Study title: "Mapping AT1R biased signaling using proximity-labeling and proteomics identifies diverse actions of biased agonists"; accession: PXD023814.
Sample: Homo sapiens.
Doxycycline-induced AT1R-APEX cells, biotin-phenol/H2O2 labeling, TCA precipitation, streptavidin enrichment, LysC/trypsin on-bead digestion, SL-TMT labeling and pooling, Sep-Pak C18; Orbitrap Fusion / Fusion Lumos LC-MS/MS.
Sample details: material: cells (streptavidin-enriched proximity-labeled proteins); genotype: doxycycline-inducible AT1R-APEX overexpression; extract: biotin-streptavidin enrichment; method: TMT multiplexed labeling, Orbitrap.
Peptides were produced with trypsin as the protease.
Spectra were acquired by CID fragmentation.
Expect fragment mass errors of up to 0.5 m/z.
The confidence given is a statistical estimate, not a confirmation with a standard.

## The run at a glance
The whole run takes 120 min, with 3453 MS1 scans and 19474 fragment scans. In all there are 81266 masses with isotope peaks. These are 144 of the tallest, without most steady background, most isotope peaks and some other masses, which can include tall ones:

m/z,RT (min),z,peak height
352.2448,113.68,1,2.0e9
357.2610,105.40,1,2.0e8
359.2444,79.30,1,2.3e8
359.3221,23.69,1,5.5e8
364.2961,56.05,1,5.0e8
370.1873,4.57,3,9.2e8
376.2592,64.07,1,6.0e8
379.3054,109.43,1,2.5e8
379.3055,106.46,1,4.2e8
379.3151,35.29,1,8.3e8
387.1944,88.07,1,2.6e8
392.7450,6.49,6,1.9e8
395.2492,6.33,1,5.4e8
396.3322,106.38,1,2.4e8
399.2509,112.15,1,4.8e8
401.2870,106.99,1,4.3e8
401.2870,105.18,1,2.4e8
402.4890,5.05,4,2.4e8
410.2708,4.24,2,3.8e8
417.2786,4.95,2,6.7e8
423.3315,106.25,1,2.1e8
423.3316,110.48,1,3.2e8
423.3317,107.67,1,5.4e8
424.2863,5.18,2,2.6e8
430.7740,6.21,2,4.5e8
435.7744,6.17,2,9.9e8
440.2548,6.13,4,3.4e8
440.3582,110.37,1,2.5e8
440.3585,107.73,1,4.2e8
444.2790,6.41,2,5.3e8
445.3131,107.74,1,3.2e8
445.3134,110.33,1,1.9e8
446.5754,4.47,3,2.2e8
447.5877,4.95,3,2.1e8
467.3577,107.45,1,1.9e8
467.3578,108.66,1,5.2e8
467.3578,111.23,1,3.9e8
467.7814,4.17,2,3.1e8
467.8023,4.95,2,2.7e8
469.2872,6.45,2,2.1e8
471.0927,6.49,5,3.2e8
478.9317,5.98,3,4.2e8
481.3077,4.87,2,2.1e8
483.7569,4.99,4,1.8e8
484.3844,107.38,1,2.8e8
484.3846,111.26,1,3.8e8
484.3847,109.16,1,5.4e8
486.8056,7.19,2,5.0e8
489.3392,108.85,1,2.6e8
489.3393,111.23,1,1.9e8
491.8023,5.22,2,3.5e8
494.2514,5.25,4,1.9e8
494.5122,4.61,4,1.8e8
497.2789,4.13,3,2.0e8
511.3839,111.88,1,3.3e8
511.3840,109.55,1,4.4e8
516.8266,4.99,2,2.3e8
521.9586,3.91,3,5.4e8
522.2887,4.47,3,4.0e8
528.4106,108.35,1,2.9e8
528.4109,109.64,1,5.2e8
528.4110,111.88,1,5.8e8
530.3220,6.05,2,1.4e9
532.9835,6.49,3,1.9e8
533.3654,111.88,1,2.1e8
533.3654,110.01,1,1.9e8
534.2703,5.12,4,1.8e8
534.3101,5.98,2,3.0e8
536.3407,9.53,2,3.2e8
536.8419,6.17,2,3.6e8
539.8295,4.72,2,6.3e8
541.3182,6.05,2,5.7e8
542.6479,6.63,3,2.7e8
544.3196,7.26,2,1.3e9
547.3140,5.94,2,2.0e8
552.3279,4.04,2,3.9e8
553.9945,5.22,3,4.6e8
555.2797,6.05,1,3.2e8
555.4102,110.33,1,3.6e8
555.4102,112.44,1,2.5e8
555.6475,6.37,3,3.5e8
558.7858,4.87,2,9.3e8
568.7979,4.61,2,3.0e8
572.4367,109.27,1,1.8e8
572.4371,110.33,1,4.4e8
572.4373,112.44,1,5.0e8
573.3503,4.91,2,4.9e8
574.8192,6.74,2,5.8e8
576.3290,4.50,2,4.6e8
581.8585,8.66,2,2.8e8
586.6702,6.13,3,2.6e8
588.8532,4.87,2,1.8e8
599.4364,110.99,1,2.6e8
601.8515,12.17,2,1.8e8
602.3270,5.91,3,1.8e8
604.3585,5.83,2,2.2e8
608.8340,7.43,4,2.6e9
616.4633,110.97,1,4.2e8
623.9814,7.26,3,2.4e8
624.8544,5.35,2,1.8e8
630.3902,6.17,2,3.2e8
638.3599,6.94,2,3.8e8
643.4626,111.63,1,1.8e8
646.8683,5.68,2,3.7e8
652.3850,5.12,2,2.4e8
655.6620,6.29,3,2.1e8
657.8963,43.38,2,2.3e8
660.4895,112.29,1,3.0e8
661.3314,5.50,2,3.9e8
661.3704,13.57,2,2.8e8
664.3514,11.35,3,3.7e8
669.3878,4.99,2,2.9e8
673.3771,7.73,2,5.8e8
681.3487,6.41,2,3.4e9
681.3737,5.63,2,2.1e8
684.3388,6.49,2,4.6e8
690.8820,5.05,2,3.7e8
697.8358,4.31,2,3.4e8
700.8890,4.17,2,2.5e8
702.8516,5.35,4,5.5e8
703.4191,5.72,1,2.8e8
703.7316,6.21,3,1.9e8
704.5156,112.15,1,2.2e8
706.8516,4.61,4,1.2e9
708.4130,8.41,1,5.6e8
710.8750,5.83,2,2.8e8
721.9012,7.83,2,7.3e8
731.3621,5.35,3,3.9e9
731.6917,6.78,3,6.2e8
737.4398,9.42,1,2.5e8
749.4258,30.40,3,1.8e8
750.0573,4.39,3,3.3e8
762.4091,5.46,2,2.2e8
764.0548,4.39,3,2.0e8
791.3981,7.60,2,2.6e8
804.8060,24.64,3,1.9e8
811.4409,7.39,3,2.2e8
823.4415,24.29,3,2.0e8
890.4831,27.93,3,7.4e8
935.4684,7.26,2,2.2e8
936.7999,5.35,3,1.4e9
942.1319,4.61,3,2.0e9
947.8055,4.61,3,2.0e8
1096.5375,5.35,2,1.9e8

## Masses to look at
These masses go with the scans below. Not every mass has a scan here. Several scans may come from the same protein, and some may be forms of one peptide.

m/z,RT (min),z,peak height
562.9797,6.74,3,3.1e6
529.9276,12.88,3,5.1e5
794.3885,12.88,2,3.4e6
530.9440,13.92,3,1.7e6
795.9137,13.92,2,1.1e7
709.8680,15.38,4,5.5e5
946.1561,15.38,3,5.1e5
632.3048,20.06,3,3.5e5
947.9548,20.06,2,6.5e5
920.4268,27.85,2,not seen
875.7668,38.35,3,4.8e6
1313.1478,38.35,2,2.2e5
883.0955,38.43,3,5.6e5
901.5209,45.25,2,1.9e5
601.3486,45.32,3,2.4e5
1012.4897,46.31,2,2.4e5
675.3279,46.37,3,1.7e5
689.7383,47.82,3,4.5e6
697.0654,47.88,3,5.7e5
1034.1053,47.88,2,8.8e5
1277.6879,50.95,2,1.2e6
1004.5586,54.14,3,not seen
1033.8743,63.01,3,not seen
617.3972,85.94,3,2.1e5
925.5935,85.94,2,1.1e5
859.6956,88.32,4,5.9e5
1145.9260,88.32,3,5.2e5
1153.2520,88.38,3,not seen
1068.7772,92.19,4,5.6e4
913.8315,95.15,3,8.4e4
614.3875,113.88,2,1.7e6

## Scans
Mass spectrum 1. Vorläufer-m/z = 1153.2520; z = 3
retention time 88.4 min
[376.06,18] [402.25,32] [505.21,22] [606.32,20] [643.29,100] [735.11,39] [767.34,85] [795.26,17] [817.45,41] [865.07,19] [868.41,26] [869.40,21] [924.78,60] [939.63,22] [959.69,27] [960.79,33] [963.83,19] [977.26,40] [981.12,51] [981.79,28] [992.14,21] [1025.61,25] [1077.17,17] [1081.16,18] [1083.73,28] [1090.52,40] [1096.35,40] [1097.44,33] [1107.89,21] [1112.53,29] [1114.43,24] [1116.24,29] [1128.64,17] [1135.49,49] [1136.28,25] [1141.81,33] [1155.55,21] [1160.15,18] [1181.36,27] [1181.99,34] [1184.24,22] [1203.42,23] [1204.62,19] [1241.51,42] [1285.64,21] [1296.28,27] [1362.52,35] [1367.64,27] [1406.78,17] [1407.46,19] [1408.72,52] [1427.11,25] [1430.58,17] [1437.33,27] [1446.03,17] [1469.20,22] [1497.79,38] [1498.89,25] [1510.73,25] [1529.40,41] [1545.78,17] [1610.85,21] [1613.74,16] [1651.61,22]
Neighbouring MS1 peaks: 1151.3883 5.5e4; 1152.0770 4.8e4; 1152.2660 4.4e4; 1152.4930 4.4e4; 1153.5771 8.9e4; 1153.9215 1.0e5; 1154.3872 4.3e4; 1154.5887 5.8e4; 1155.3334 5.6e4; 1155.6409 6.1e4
Proposed peptide: (+229.16)-GDLQPQLDSALQDVNDMYLLLEETEK(+229.16) + a sodium ion in place of a proton (+21.982 Da) (site open) (confidence 90%)
Identified fragments: [(376.06, "y1"), (402.25, "b2"), (505.21, "y2"), (606.32, "y3"), (643.29, "b4"), (735.11, "y4"), (868.41, "b6"), (924.78, "y13²⁺"), (977.26, "y6"), (981.12, "b16²⁺"), (981.79, "y14²⁺"), (1090.52, "y7"), (1096.35, "b8"), (1097.44, "b8 isotope"), (1155.55, "a9"), (1181.99, "y18²⁺"), (1203.42, "y8"), (1204.62, "y8 isotope"), (1241.51, "b20²⁺"), (1362.52, "b22²⁺"), (1367.64, "b11"), (1427.11, "b23²⁺"), (1497.79, "y10"), (1498.89, "y10 isotope"), (1610.85, "b13")]

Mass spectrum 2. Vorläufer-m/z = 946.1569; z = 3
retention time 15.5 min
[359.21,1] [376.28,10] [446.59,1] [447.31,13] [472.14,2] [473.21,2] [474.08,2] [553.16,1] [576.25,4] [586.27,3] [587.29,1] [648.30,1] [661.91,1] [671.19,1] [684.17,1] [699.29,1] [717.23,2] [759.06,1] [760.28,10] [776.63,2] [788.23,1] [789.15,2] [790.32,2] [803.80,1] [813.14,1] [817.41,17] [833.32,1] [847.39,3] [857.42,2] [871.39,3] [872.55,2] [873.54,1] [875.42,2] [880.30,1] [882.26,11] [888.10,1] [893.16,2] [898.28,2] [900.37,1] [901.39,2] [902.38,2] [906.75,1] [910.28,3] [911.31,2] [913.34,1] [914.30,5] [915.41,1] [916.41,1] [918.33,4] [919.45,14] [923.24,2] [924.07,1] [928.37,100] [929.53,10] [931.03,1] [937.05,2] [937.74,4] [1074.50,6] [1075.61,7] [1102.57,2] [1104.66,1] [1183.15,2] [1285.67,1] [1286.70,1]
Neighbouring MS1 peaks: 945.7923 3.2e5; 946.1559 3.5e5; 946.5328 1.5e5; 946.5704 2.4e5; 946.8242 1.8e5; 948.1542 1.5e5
Proposed peptide: (+229.16)-EIPFNEDPNPNTHSSGPSTPLK(+229.16) (confidence 99%)
Identified fragments: [(376.28, "y1"), (472.14, "b2"), (586.27, "y3"), (587.29, "y3 isotope"), (776.63, "y13²⁺"), (871.39, "y6"), (872.55, "y6 isotope"), (882.26, "y15²⁺"), (928.37, "y7"), (929.53, "y7 isotope"), (1074.50, "b7"), (1075.61, "b18²⁺"), (1102.57, "y9"), (1183.15, "y20²⁺")]

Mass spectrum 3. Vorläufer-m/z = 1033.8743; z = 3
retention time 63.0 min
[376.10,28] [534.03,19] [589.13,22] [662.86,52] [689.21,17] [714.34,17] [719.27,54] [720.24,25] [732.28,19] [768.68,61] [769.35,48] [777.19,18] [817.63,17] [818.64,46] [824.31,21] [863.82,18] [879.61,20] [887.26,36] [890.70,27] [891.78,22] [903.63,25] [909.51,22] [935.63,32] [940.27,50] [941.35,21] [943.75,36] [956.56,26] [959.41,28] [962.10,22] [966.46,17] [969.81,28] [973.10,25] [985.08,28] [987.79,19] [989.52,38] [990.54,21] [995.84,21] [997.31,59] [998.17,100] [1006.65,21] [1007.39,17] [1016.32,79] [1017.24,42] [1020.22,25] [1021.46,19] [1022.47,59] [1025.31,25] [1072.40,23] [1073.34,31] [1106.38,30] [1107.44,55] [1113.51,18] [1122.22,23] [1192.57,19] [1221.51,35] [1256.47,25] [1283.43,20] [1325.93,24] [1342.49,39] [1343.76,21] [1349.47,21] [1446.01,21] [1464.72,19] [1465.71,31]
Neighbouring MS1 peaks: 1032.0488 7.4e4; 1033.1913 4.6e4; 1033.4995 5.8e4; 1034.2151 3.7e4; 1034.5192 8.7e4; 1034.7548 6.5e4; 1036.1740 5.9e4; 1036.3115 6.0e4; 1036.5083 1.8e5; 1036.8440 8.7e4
Proposed peptide: (+229.16)-AVIIHGFVEELVVNEDPEYQWIDR (confidence 90%)
Identified fragments: [(534.03, "b8²⁺"), (589.13, "y4"), (662.86, "b10²⁺"), (719.27, "b11²⁺"), (769.35, "b12²⁺"), (818.64, "b13²⁺"), (879.61, "y14-H2O²⁺"), (940.27, "b15²⁺"), (997.31, "b16²⁺"), (1106.38, "y8"), (1192.57, "b19²⁺"), (1221.51, "y9"), (1256.47, "b20²⁺"), (1349.47, "b21²⁺"), (1464.72, "y11")]

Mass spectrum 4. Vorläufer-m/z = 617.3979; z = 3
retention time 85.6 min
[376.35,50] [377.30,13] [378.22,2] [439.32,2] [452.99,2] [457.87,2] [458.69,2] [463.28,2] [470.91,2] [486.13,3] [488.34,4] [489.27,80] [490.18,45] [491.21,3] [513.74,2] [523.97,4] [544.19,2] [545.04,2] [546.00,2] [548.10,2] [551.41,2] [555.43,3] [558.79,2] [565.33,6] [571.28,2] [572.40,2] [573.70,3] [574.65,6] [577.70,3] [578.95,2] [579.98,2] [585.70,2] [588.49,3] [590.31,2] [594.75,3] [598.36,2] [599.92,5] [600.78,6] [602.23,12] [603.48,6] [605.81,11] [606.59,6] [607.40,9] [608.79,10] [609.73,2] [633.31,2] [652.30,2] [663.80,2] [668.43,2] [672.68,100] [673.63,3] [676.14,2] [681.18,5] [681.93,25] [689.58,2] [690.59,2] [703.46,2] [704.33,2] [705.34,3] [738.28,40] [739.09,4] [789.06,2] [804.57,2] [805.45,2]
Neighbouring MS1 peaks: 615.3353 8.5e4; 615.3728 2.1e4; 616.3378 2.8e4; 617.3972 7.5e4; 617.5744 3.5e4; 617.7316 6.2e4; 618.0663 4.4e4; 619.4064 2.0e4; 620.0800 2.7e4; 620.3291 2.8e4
Proposed peptide: (+229.16)-FSLVISGLTTILK(+229.16) (confidence 85%)
Identified fragments: [(376.35, "y1"), (489.27, "y2"), (602.23, "y3"), (672.68, "b11-H2O²⁺"), (703.46, "y4"), (738.28, "b12²⁺")]

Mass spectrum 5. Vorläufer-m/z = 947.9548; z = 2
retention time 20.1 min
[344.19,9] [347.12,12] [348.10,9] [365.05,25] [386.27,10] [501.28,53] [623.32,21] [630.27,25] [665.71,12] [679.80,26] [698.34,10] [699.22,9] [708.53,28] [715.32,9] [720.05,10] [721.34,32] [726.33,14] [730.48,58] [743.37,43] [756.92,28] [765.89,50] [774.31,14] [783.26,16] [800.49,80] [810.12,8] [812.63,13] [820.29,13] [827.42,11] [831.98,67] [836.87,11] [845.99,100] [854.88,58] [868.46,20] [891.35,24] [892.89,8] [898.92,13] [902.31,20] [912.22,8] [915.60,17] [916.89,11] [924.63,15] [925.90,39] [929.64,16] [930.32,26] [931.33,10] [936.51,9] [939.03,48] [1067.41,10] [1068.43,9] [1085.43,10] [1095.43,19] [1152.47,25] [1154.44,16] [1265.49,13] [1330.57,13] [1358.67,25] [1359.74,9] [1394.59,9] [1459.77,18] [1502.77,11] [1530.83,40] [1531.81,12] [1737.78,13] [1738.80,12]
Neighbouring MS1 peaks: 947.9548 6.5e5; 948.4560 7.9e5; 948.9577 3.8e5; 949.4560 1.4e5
Proposed peptide: (+229.16)-RDELGPSTC(+57.02)LTAC(+57.02)W (confidence 99%)
Identified fragments: [(347.12, "y2-H2O"), (365.05, "y2"), (386.27, "b1"), (501.28, "b2"), (623.32, "b9²⁺"), (630.27, "b3"), (679.80, "b10²⁺"), (715.32, "a4"), (726.33, "b4-NH3"), (730.48, "b11²⁺"), (743.37, "b4"), (765.89, "b12²⁺"), (800.49, "b5"), (845.99, "b13²⁺"), (939.03, "parent-H2O²⁺"), (1085.43, "b8"), (1095.43, "y9"), (1152.47, "y10"), (1265.49, "y11"), (1358.67, "b10"), (1359.74, "b10 isotope"), (1394.59, "y12"), (1459.77, "b11"), (1502.77, "a12"), (1530.83, "b12"), (1531.81, "b12 isotope")]

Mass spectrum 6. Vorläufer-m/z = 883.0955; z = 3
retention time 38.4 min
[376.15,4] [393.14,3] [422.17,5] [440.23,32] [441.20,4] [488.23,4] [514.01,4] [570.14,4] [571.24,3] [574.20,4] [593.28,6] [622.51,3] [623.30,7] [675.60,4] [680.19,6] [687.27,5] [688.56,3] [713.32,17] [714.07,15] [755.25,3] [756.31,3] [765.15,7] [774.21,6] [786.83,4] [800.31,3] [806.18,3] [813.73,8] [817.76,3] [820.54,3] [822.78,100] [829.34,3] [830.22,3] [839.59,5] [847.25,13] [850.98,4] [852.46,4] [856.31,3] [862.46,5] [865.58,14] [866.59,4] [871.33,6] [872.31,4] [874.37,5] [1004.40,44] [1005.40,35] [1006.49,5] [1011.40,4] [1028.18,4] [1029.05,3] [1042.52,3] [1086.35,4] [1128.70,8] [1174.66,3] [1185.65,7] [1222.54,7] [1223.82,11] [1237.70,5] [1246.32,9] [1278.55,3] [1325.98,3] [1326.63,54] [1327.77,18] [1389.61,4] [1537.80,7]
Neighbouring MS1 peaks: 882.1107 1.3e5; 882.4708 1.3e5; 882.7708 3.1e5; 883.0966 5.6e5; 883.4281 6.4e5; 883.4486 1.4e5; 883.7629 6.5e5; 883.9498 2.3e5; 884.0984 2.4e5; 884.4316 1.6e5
Proposed peptide: (+229.16)-AC(+57.02)LISLGYDIGNDPQGEAEFAR with a sodium ion in place of a proton (+21.982 Da); the site is not settled (confidence 40%)
Identified fragments: [(376.15, "y3-NH3"), (393.14, "y3"), (574.20, "b3"), (593.28, "y5"), (687.27, "b4"), (713.32, "y13²⁺"), (822.78, "b13²⁺"), (852.46, "y15²⁺"), (1004.40, "y9"), (1005.40, "y9 isotope"), (1222.54, "b9")]

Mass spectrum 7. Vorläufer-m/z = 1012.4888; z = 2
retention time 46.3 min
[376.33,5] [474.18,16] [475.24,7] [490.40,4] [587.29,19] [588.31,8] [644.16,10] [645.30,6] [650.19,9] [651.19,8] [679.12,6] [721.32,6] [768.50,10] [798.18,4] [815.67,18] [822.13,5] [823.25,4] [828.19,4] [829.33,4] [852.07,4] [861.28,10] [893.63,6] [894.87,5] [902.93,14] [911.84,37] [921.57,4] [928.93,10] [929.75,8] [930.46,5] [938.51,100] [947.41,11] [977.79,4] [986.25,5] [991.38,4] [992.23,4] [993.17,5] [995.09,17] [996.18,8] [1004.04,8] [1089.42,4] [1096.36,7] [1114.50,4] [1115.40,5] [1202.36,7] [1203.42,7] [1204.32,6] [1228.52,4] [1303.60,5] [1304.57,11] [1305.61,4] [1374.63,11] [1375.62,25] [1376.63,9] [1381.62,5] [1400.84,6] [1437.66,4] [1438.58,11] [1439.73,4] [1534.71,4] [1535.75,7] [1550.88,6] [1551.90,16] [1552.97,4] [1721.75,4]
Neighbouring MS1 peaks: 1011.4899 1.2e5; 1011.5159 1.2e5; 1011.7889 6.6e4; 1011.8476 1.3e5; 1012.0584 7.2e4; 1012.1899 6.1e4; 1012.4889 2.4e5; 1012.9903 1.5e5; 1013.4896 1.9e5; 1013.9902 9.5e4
Proposed peptide: (+229.16)-DELGPSTC(+57.02)LTAC(+57.02)WTAL (confidence 99%)
Identified fragments: [(474.18, "b2"), (475.24, "b2 isotope"), (490.40, "y4"), (587.29, "b3"), (588.31, "b3 isotope"), (644.16, "b4"), (645.30, "b4 isotope"), (650.19, "y5"), (721.32, "y6"), (828.19, "b6"), (1089.42, "b8"), (1202.36, "b9"), (1303.60, "b10"), (1374.63, "b11"), (1437.66, "y13"), (1534.71, "b12"), (1550.88, "y14")]

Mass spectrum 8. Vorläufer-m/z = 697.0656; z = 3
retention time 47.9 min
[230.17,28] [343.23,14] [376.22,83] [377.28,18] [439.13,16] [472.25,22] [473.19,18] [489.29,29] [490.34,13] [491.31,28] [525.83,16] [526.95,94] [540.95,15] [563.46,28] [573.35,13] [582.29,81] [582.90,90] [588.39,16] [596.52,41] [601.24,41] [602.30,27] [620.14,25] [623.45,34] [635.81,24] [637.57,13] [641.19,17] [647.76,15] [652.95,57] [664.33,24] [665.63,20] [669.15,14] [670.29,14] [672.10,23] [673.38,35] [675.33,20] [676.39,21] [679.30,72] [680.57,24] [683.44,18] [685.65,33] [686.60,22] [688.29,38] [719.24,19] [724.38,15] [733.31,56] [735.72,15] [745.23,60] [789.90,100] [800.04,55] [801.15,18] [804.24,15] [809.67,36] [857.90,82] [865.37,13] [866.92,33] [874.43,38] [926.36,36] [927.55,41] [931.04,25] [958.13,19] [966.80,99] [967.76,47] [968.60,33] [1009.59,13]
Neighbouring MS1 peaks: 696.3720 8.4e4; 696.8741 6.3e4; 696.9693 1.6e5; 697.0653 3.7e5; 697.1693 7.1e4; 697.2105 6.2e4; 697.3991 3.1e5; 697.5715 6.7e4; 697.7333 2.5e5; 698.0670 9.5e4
Proposed peptide: no confident match

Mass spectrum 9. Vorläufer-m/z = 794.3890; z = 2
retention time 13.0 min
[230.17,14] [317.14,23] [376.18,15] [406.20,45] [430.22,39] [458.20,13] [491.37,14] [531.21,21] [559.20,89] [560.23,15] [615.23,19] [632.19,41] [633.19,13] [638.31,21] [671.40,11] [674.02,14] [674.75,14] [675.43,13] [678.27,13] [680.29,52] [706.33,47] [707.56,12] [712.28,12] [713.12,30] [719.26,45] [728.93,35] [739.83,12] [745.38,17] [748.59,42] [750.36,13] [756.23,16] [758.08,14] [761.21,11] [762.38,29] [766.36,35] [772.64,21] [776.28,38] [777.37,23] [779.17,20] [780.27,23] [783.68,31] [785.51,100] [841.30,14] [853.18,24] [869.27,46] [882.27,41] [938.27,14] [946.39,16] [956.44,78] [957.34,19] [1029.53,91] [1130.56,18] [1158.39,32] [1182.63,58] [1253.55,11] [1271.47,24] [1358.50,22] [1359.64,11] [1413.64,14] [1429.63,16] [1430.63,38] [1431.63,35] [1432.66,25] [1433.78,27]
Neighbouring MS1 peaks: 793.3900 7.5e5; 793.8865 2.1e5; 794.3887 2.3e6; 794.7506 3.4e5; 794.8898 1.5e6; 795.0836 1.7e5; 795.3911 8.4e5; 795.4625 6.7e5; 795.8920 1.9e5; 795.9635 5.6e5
Proposed peptide: (+229.16)-SLEFYSPEAC(+57.02)R (confidence 99%)
Identified fragments: [(317.14, "b1"), (406.20, "y3"), (430.22, "b2"), (531.21, "a3"), (559.20, "b3"), (560.23, "b3 isotope"), (615.23, "y5-NH3"), (632.19, "y5"), (633.19, "y5 isotope"), (678.27, "a4"), (706.33, "b4"), (719.26, "y6"), (785.51, "parent-H2O²⁺"), (869.27, "b5"), (882.27, "y7"), (956.44, "b6"), (957.34, "b6 isotope"), (1029.53, "y8"), (1158.39, "y9"), (1182.63, "b8"), (1253.55, "b9"), (1271.47, "y10"), (1413.64, "b10")]

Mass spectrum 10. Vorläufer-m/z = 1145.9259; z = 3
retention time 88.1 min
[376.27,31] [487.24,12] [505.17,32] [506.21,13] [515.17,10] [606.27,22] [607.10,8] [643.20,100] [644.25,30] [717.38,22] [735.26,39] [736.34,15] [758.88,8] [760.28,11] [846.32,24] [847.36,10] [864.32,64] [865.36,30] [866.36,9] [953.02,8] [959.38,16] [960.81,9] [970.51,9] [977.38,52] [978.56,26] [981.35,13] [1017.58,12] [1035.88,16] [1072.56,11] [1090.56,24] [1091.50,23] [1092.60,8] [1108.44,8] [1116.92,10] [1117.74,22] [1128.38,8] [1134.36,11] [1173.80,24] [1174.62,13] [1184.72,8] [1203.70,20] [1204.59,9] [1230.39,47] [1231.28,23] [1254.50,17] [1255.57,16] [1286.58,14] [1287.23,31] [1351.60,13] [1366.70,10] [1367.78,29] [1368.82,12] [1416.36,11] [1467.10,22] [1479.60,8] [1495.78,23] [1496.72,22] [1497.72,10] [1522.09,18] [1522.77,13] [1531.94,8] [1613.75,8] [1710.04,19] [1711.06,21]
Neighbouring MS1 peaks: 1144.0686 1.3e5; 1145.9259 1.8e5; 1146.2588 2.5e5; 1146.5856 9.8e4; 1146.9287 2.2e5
Against scan 1, the neutral mass is about 21.98 Da lighter. The peaks in common include scan 1's b11, y1, y2, y3, y4, y6, y7 and y8. Shifted by that mass, divided by the ion's charge: that scan's b20²⁺ to 1230.39, b22²⁺ to 1351.60.
Proposed peptide: (+229.16)-GDLQPQLDSALQDVNDMYLLLEETEK(+229.16) (confidence 99%)
Identified fragments: [(376.27, "y1"), (487.24, "a3 or y2-H2O"), (505.17, "y2"), (506.21, "y2 isotope"), (515.17, "b3"), (606.27, "y3"), (607.10, "y3 isotope"), (643.20, "b4"), (644.25, "b4 isotope"), (717.38, "y4-H2O"), (735.26, "y4"), (736.34, "y4 isotope"), (846.32, "y5-H2O or b14-H2O²⁺"), (864.32, "y5"), (865.36, "y5 isotope"), (959.38, "y6-H2O"), (977.38, "y6"), (978.56, "y6 isotope"), (981.35, "b7"), (1035.88, "b17²⁺"), (1072.56, "y7-H2O"), (1090.56, "y7"), (1116.92, "b18²⁺"), (1173.80, "b19²⁺"), (1203.70, "y8"), (1204.59, "y8 isotope"), (1230.39, "b20²⁺"), (1254.50, "b10"), (1255.57, "b10 isotope"), (1286.58, "b21²⁺"), (1351.60, "b22²⁺"), (1366.70, "y9"), (1367.78, "b11"), (1368.82, "b11 isotope"), (1495.78, "b12"), (1496.72, "b12 isotope")]

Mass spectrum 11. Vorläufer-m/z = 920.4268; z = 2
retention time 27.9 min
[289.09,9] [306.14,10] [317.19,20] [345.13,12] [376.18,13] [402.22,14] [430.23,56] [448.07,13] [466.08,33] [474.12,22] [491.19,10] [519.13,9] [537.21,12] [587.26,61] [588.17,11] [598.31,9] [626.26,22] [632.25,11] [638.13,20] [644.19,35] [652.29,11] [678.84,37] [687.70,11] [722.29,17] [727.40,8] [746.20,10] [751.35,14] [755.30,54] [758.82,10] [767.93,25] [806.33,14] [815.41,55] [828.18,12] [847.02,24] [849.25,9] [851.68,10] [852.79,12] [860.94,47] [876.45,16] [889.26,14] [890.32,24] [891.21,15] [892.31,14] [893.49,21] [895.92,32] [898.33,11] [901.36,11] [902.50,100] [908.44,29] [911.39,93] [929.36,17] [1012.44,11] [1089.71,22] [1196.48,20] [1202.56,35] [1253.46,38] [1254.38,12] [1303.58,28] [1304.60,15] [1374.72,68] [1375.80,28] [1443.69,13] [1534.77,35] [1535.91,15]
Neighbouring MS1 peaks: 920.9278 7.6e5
Relative to scan 7, the neutral mass is about 184.12 Da lighter. The peaks in common include scan 7's b2, b3, b4, b6, b9, b10, b11 and b12. Shifted by that mass: that scan's y4 to 306.14 (y2 here), y5 to 466.08 (y3 here), y6 to 537.21 (y4 here), y13 to 1253.46 (y11 here).
Proposed peptide: (+229.16)-DELGPSTC(+57.02)LTAC(+57.02)WT (confidence 99%)
Identified fragments: [(306.14, "y2"), (317.19, "a1"), (345.13, "b1"), (448.07, "y3-H2O"), (466.08, "y3"), (474.12, "b2"), (519.13, "y4-H2O"), (537.21, "y4"), (587.26, "b3"), (588.17, "b3 isotope"), (626.26, "b4-H2O"), (638.13, "y5"), (644.19, "b4"), (751.35, "y6"), (828.18, "b6"), (929.36, "b7"), (1012.44, "y8"), (1196.48, "y10"), (1202.56, "b9"), (1253.46, "y11"), (1254.38, "y11 isotope"), (1303.58, "b10"), (1304.60, "b10 isotope"), (1374.72, "b11"), (1375.80, "b11 isotope"), (1534.77, "b12"), (1535.91, "b12 isotope")]

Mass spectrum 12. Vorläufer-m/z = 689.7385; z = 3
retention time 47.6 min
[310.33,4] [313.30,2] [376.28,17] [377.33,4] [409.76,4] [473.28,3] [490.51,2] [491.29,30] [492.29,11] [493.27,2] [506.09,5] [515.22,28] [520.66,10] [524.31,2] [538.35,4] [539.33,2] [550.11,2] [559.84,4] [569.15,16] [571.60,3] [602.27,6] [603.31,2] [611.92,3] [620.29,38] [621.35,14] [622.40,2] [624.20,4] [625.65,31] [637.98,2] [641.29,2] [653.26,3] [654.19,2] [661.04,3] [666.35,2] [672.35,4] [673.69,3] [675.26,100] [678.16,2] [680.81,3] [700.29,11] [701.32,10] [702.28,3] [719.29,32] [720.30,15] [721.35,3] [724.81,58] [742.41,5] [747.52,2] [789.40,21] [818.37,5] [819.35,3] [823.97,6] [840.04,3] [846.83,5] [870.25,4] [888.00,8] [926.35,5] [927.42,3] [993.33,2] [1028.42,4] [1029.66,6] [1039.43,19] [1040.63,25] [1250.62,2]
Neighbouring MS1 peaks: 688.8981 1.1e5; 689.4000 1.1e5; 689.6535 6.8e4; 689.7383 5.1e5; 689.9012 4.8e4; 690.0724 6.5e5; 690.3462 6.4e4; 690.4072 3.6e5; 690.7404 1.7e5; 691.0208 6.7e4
Proposed peptide: (+229.16)-IEEVPELPLVVEDK(+229.16) (confidence 99%)
Identified fragments: [(376.28, "y1"), (377.33, "y1 isotope"), (409.76, "y5²⁺"), (473.28, "y2-H2O"), (491.29, "y2"), (492.29, "y2 isotope"), (515.22, "y7²⁺"), (520.66, "b7²⁺"), (569.15, "b8²⁺"), (602.27, "y3-H2O"), (603.31, "y3-H2O isotope"), (620.29, "y3"), (621.35, "y3 isotope"), (625.65, "b9²⁺"), (672.35, "a4"), (675.26, "b10²⁺"), (700.29, "b4"), (719.29, "y4"), (720.30, "y4 isotope"), (724.81, "b11²⁺"), (789.40, "b12²⁺ or y12-H2O²⁺"), (818.37, "y5"), (819.35, "y5 isotope"), (926.35, "b6"), (927.42, "b6 isotope"), (1039.43, "b7")]

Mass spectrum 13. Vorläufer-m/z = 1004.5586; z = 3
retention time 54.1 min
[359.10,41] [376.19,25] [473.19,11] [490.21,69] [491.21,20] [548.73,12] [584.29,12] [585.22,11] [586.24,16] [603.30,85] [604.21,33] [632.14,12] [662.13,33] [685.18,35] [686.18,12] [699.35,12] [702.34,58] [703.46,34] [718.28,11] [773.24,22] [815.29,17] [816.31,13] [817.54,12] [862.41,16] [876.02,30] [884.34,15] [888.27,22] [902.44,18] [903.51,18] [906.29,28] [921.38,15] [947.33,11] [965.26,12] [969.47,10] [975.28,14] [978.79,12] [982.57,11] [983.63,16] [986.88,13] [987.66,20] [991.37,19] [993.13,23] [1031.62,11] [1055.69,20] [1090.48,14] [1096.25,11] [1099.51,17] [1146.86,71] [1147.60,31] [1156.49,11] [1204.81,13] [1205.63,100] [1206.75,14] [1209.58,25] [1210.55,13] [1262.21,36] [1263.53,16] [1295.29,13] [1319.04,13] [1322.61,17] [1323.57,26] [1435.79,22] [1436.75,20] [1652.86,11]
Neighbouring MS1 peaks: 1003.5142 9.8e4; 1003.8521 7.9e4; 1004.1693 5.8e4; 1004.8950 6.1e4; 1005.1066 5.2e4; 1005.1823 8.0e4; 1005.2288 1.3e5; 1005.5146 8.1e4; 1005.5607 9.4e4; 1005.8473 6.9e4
Proposed peptide: (+229.16)-EPQTPTNVIILSEAEEESLVLNK(+229.16) (confidence 99%)
Identified fragments: [(359.10, "b1"), (376.19, "y1"), (473.19, "y2-NH3"), (490.21, "y2"), (491.21, "y2 isotope"), (584.29, "b3"), (586.24, "y3-NH3"), (603.30, "y3"), (604.21, "y3 isotope"), (685.18, "b4"), (686.18, "b4 isotope"), (702.34, "y4"), (703.46, "y4 isotope"), (718.28, "b11²⁺"), (862.41, "b14²⁺"), (902.44, "y6 or y14²⁺"), (969.47, "a7"), (1031.62, "y7"), (1055.69, "b17²⁺"), (1099.51, "b18²⁺"), (1209.58, "b9"), (1210.55, "b9 isotope"), (1322.61, "b10"), (1435.79, "b11"), (1436.75, "b11 isotope")]

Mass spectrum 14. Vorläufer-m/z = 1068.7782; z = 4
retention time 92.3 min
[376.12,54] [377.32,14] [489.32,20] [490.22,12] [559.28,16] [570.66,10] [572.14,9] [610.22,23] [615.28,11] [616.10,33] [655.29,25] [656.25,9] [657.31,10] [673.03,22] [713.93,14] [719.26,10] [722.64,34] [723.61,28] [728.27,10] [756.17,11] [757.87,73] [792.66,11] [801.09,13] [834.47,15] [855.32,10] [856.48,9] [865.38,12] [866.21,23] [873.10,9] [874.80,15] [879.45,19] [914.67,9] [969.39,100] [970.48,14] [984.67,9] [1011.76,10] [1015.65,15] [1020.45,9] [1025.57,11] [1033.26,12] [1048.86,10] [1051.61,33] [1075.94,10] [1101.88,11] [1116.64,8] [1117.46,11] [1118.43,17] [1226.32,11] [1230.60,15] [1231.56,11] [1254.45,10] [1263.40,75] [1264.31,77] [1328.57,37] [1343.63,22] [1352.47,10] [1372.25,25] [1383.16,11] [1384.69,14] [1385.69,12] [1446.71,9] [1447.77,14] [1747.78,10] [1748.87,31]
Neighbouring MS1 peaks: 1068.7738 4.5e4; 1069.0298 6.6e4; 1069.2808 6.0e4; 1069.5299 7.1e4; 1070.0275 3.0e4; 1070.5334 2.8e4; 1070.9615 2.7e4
Proposed peptide: (+229.16)-QGLEAMEEILTSSEPLDPAEVGDLFYDC(+57.02)VDTEIK(+229.16) (confidence 90%)
Identified fragments: [(376.12, "y1"), (377.32, "y1 isotope"), (489.32, "y2"), (657.31, "b4"), (728.27, "b5"), (834.47, "y5"), (1117.46, "b8"), (1226.32, "b21-H2O²⁺"), (1230.60, "b9"), (1231.56, "b9 isotope"), (1263.40, "y20²⁺ or b22²⁺"), (1343.63, "b10"), (1747.78, "b14")]

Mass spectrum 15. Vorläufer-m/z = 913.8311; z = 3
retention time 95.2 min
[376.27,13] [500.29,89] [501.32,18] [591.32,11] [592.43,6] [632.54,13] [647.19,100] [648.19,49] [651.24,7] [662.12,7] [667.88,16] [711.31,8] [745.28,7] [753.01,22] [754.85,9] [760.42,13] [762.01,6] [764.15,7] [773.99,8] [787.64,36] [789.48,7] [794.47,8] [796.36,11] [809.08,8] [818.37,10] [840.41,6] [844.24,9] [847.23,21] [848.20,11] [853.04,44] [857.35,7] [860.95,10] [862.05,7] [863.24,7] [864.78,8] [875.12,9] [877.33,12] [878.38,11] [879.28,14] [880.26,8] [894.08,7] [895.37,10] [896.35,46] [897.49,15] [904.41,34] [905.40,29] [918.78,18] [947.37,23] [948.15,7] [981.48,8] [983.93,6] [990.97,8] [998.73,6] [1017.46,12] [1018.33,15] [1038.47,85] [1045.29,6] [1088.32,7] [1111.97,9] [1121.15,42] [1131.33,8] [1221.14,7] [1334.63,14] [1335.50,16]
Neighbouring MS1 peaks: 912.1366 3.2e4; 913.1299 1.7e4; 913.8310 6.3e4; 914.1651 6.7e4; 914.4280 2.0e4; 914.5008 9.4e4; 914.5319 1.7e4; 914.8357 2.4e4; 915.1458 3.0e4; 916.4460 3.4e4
Proposed peptide: (+229.16)-YVVAAGSLC(+57.02)ALSTSLLGSIFPMPR (confidence 90%)
Identified fragments: [(500.29, "y4"), (501.32, "y4 isotope"), (591.32, "b3"), (647.19, "y5"), (648.19, "y5 isotope"), (662.12, "b4"), (711.31, "b12²⁺"), (753.01, "b13-H2O²⁺"), (760.42, "y6"), (762.01, "b13²⁺"), (796.36, "b14-H2O²⁺"), (847.23, "y7"), (848.20, "y7 isotope"), (853.04, "b15-H2O²⁺"), (877.33, "b7"), (904.41, "y8"), (918.78, "b16²⁺"), (947.37, "b17²⁺"), (981.48, "b18-H2O²⁺"), (990.97, "b18²⁺"), (1017.46, "y9"), (1334.63, "b11")]

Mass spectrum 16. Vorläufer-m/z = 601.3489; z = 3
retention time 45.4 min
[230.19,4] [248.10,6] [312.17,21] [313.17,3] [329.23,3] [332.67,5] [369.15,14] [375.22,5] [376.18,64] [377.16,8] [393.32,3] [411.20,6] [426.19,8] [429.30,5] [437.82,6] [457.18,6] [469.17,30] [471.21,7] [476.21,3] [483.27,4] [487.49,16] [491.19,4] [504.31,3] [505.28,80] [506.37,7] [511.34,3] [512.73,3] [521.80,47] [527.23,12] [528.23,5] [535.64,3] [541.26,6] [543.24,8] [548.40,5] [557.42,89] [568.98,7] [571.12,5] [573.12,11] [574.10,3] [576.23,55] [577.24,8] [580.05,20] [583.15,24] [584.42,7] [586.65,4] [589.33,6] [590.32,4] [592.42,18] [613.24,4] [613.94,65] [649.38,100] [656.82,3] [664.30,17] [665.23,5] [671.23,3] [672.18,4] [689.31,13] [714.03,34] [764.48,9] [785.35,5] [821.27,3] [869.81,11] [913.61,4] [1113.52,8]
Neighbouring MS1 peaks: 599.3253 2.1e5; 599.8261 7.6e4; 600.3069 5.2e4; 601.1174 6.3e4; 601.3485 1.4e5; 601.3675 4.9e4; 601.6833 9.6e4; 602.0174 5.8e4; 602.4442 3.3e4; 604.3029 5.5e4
Proposed peptide: (+229.16)-ALEELQEALAEK(+229.16) (confidence 99%)
Identified fragments: [(376.18, "y1"), (377.16, "y1 isotope"), (457.18, "b6²⁺"), (505.28, "y2"), (506.37, "y2 isotope"), (512.73, "b7-H2O²⁺"), (521.80, "b7²⁺"), (543.24, "b3"), (557.42, "b8²⁺"), (576.23, "y3"), (577.24, "y3 isotope"), (613.94, "b9²⁺"), (649.38, "b10²⁺"), (689.31, "y4"), (714.03, "b11²⁺"), (785.35, "b5"), (1113.52, "b8")]

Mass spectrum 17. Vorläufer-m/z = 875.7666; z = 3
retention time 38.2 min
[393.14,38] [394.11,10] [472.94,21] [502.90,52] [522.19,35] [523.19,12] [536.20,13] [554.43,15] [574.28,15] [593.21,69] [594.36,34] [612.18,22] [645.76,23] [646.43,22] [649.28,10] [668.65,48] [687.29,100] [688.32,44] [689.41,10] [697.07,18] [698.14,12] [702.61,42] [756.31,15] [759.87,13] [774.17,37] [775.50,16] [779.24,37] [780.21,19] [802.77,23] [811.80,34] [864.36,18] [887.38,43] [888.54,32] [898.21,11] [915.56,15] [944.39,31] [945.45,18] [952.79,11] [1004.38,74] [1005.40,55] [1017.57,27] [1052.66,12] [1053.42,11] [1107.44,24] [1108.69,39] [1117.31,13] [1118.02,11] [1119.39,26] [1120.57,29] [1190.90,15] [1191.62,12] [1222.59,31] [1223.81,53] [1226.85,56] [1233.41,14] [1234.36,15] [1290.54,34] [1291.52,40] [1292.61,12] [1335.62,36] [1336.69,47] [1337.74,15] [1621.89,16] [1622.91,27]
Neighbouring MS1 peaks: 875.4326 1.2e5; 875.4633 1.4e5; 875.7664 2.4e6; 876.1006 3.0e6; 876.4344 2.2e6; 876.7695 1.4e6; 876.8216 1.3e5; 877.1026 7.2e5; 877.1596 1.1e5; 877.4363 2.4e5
Proposed peptide: (+229.16)-AC(+57.02)LISLGYDIGNDPQGEAEFAR (confidence 99%)
Identified fragments: [(393.14, "y3"), (394.11, "y3 isotope"), (502.90, "y9²⁺"), (522.19, "y4"), (523.19, "y4 isotope"), (554.43, "b8²⁺"), (574.28, "b3"), (593.21, "y5"), (594.36, "y5 isotope"), (645.76, "y12²⁺"), (687.29, "b4"), (688.32, "b4 isotope"), (697.07, "b11²⁺"), (702.61, "y13²⁺"), (756.31, "b5-H2O"), (759.87, "y14²⁺"), (779.24, "y7"), (780.21, "y7 isotope"), (811.80, "b13²⁺"), (887.38, "b6"), (944.39, "b7"), (945.45, "b7 isotope"), (952.79, "b16²⁺"), (1004.38, "y9"), (1005.40, "y9 isotope"), (1052.66, "b18²⁺"), (1107.44, "b8"), (1117.31, "b19²⁺"), (1119.39, "y10"), (1190.90, "b20²⁺"), (1222.59, "b9"), (1233.41, "y11"), (1290.54, "y12"), (1335.62, "b10")]

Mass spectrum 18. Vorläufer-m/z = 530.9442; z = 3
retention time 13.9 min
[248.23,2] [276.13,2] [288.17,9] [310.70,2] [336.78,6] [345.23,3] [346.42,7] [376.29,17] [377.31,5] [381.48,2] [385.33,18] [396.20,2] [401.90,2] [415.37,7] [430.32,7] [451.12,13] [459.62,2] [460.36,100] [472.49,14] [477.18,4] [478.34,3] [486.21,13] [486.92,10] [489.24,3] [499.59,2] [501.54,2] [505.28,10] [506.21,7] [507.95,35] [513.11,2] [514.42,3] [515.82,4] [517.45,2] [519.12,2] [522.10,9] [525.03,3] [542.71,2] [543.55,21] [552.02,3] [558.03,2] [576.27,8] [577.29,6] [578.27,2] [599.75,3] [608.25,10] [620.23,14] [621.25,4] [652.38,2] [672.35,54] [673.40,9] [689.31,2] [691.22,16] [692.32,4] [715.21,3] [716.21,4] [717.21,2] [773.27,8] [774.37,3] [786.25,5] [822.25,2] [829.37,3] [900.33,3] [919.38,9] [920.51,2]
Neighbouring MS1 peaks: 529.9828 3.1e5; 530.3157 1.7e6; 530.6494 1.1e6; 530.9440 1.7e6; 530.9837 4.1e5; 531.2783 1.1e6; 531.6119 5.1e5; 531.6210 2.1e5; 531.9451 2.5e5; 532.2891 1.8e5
Proposed peptide: (+229.16)-TVIEPMAC(+57.02)DGLR (confidence 99%)
Identified fragments: [(288.17, "y2"), (345.23, "y3"), (385.33, "b5²⁺"), (430.32, "b2"), (451.12, "b6²⁺ or y8-H2O²⁺"), (460.36, "y8²⁺ or y4"), (486.21, "b7²⁺"), (620.23, "y5"), (621.25, "y5 isotope"), (672.35, "b4"), (673.40, "b4 isotope"), (691.22, "y6"), (692.32, "y6 isotope"), (919.38, "y8"), (920.51, "y8 isotope")]

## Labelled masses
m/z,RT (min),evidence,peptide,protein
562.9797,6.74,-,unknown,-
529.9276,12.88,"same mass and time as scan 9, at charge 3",(+229.16)-SLEFYSPEAC(+57.02)R,SCARB1
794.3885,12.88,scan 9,(+229.16)-SLEFYSPEAC(+57.02)R,SCARB1
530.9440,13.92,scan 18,(+229.16)-TVIEPMAC(+57.02)DGLR,ATP2B4
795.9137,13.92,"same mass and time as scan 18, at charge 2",(+229.16)-TVIEPMAC(+57.02)DGLR,ATP2B4
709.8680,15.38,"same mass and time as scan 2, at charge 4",(+229.16)-EIPFNEDPNPNTHSSGPSTPLK(+229.16),C2CD5
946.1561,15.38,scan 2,(+229.16)-EIPFNEDPNPNTHSSGPSTPLK(+229.16),C2CD5
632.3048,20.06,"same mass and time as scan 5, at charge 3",(+229.16)-RDELGPSTC(+57.02)LTAC(+57.02)W,CYSTM1
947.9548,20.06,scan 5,(+229.16)-RDELGPSTC(+57.02)LTAC(+57.02)W,CYSTM1
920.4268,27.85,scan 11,(+229.16)-DELGPSTC(+57.02)LTAC(+57.02)WT,CYSTM1
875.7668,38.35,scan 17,(+229.16)-AC(+57.02)LISLGYDIGNDPQGEAEFAR,ACTN1
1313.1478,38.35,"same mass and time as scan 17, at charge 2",(+229.16)-AC(+57.02)LISLGYDIGNDPQGEAEFAR,ACTN1
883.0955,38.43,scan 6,"(+229.16)-AC(+57.02)LISLGYDIGNDPQGEAEFAR and a sodium ion in place of a proton (+21.982 Da), position not fixed by the fragments (only a guess)","ACTN1, if the peptide is right"
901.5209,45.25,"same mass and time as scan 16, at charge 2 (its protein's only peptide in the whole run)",(+229.16)-ALEELQEALAEK(+229.16),HOOK1 (rests on one peptide)
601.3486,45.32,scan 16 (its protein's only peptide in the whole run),(+229.16)-ALEELQEALAEK(+229.16),HOOK1 (rests on one peptide)
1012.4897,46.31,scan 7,(+229.16)-DELGPSTC(+57.02)LTAC(+57.02)WTAL,CYSTM1
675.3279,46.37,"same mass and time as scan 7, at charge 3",(+229.16)-DELGPSTC(+57.02)LTAC(+57.02)WTAL,CYSTM1
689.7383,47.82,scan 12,(+229.16)-IEEVPELPLVVEDK(+229.16),RPL4
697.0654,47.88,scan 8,unknown,-
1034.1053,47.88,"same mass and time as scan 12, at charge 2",(+229.16)-IEEVPELPLVVEDK(+229.16),RPL4
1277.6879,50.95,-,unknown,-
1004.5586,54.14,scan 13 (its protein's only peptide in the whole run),(+229.16)-EPQTPTNVIILSEAEEESLVLNK(+229.16),NUP88 (rests on one peptide)
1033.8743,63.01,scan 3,(+229.16)-AVIIHGFVEELVVNEDPEYQWIDR,C2CD5
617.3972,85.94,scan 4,(+229.16)-FSLVISGLTTILK(+229.16),NF1
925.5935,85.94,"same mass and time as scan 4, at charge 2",(+229.16)-FSLVISGLTTILK(+229.16),NF1
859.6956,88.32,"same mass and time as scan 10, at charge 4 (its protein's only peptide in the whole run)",(+229.16)-GDLQPQLDSALQDVNDMYLLLEETEK(+229.16),MTSS2 (rests on one peptide)
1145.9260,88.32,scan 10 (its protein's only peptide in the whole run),(+229.16)-GDLQPQLDSALQDVNDMYLLLEETEK(+229.16),MTSS2 (rests on one peptide)
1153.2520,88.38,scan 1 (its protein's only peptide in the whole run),"(+229.16)-GDLQPQLDSALQDVNDMYLLLEETEK(+229.16), carrying a sodium ion in place of a proton (+21.982 Da) at an undetermined site",MTSS2 (rests on one peptide)
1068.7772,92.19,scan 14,(+229.16)-QGLEAMEEILTSSEPLDPAEVGDLFYDC(+57.02)VDTEIK(+229.16),SCRN1
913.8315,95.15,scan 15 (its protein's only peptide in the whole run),(+229.16)-YVVAAGSLC(+57.02)ALSTSLLGSIFPMPR,SLC7A2 (rests on one peptide)
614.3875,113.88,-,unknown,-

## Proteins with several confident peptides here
- Scans 2 and 3: 2 peptides of C2 domain-containing protein 5 (C2CD5, Q86YS7). These scans cover residues 158-181 and 267-288 of its 1000 residues.
- Scans 5, 7 and 11: 3 peptides of Cysteine-rich and transmembrane domain-containing protein 1 (CYSTM1, Q9H1C7). These scans cover residues 71-87 of its 97 residues.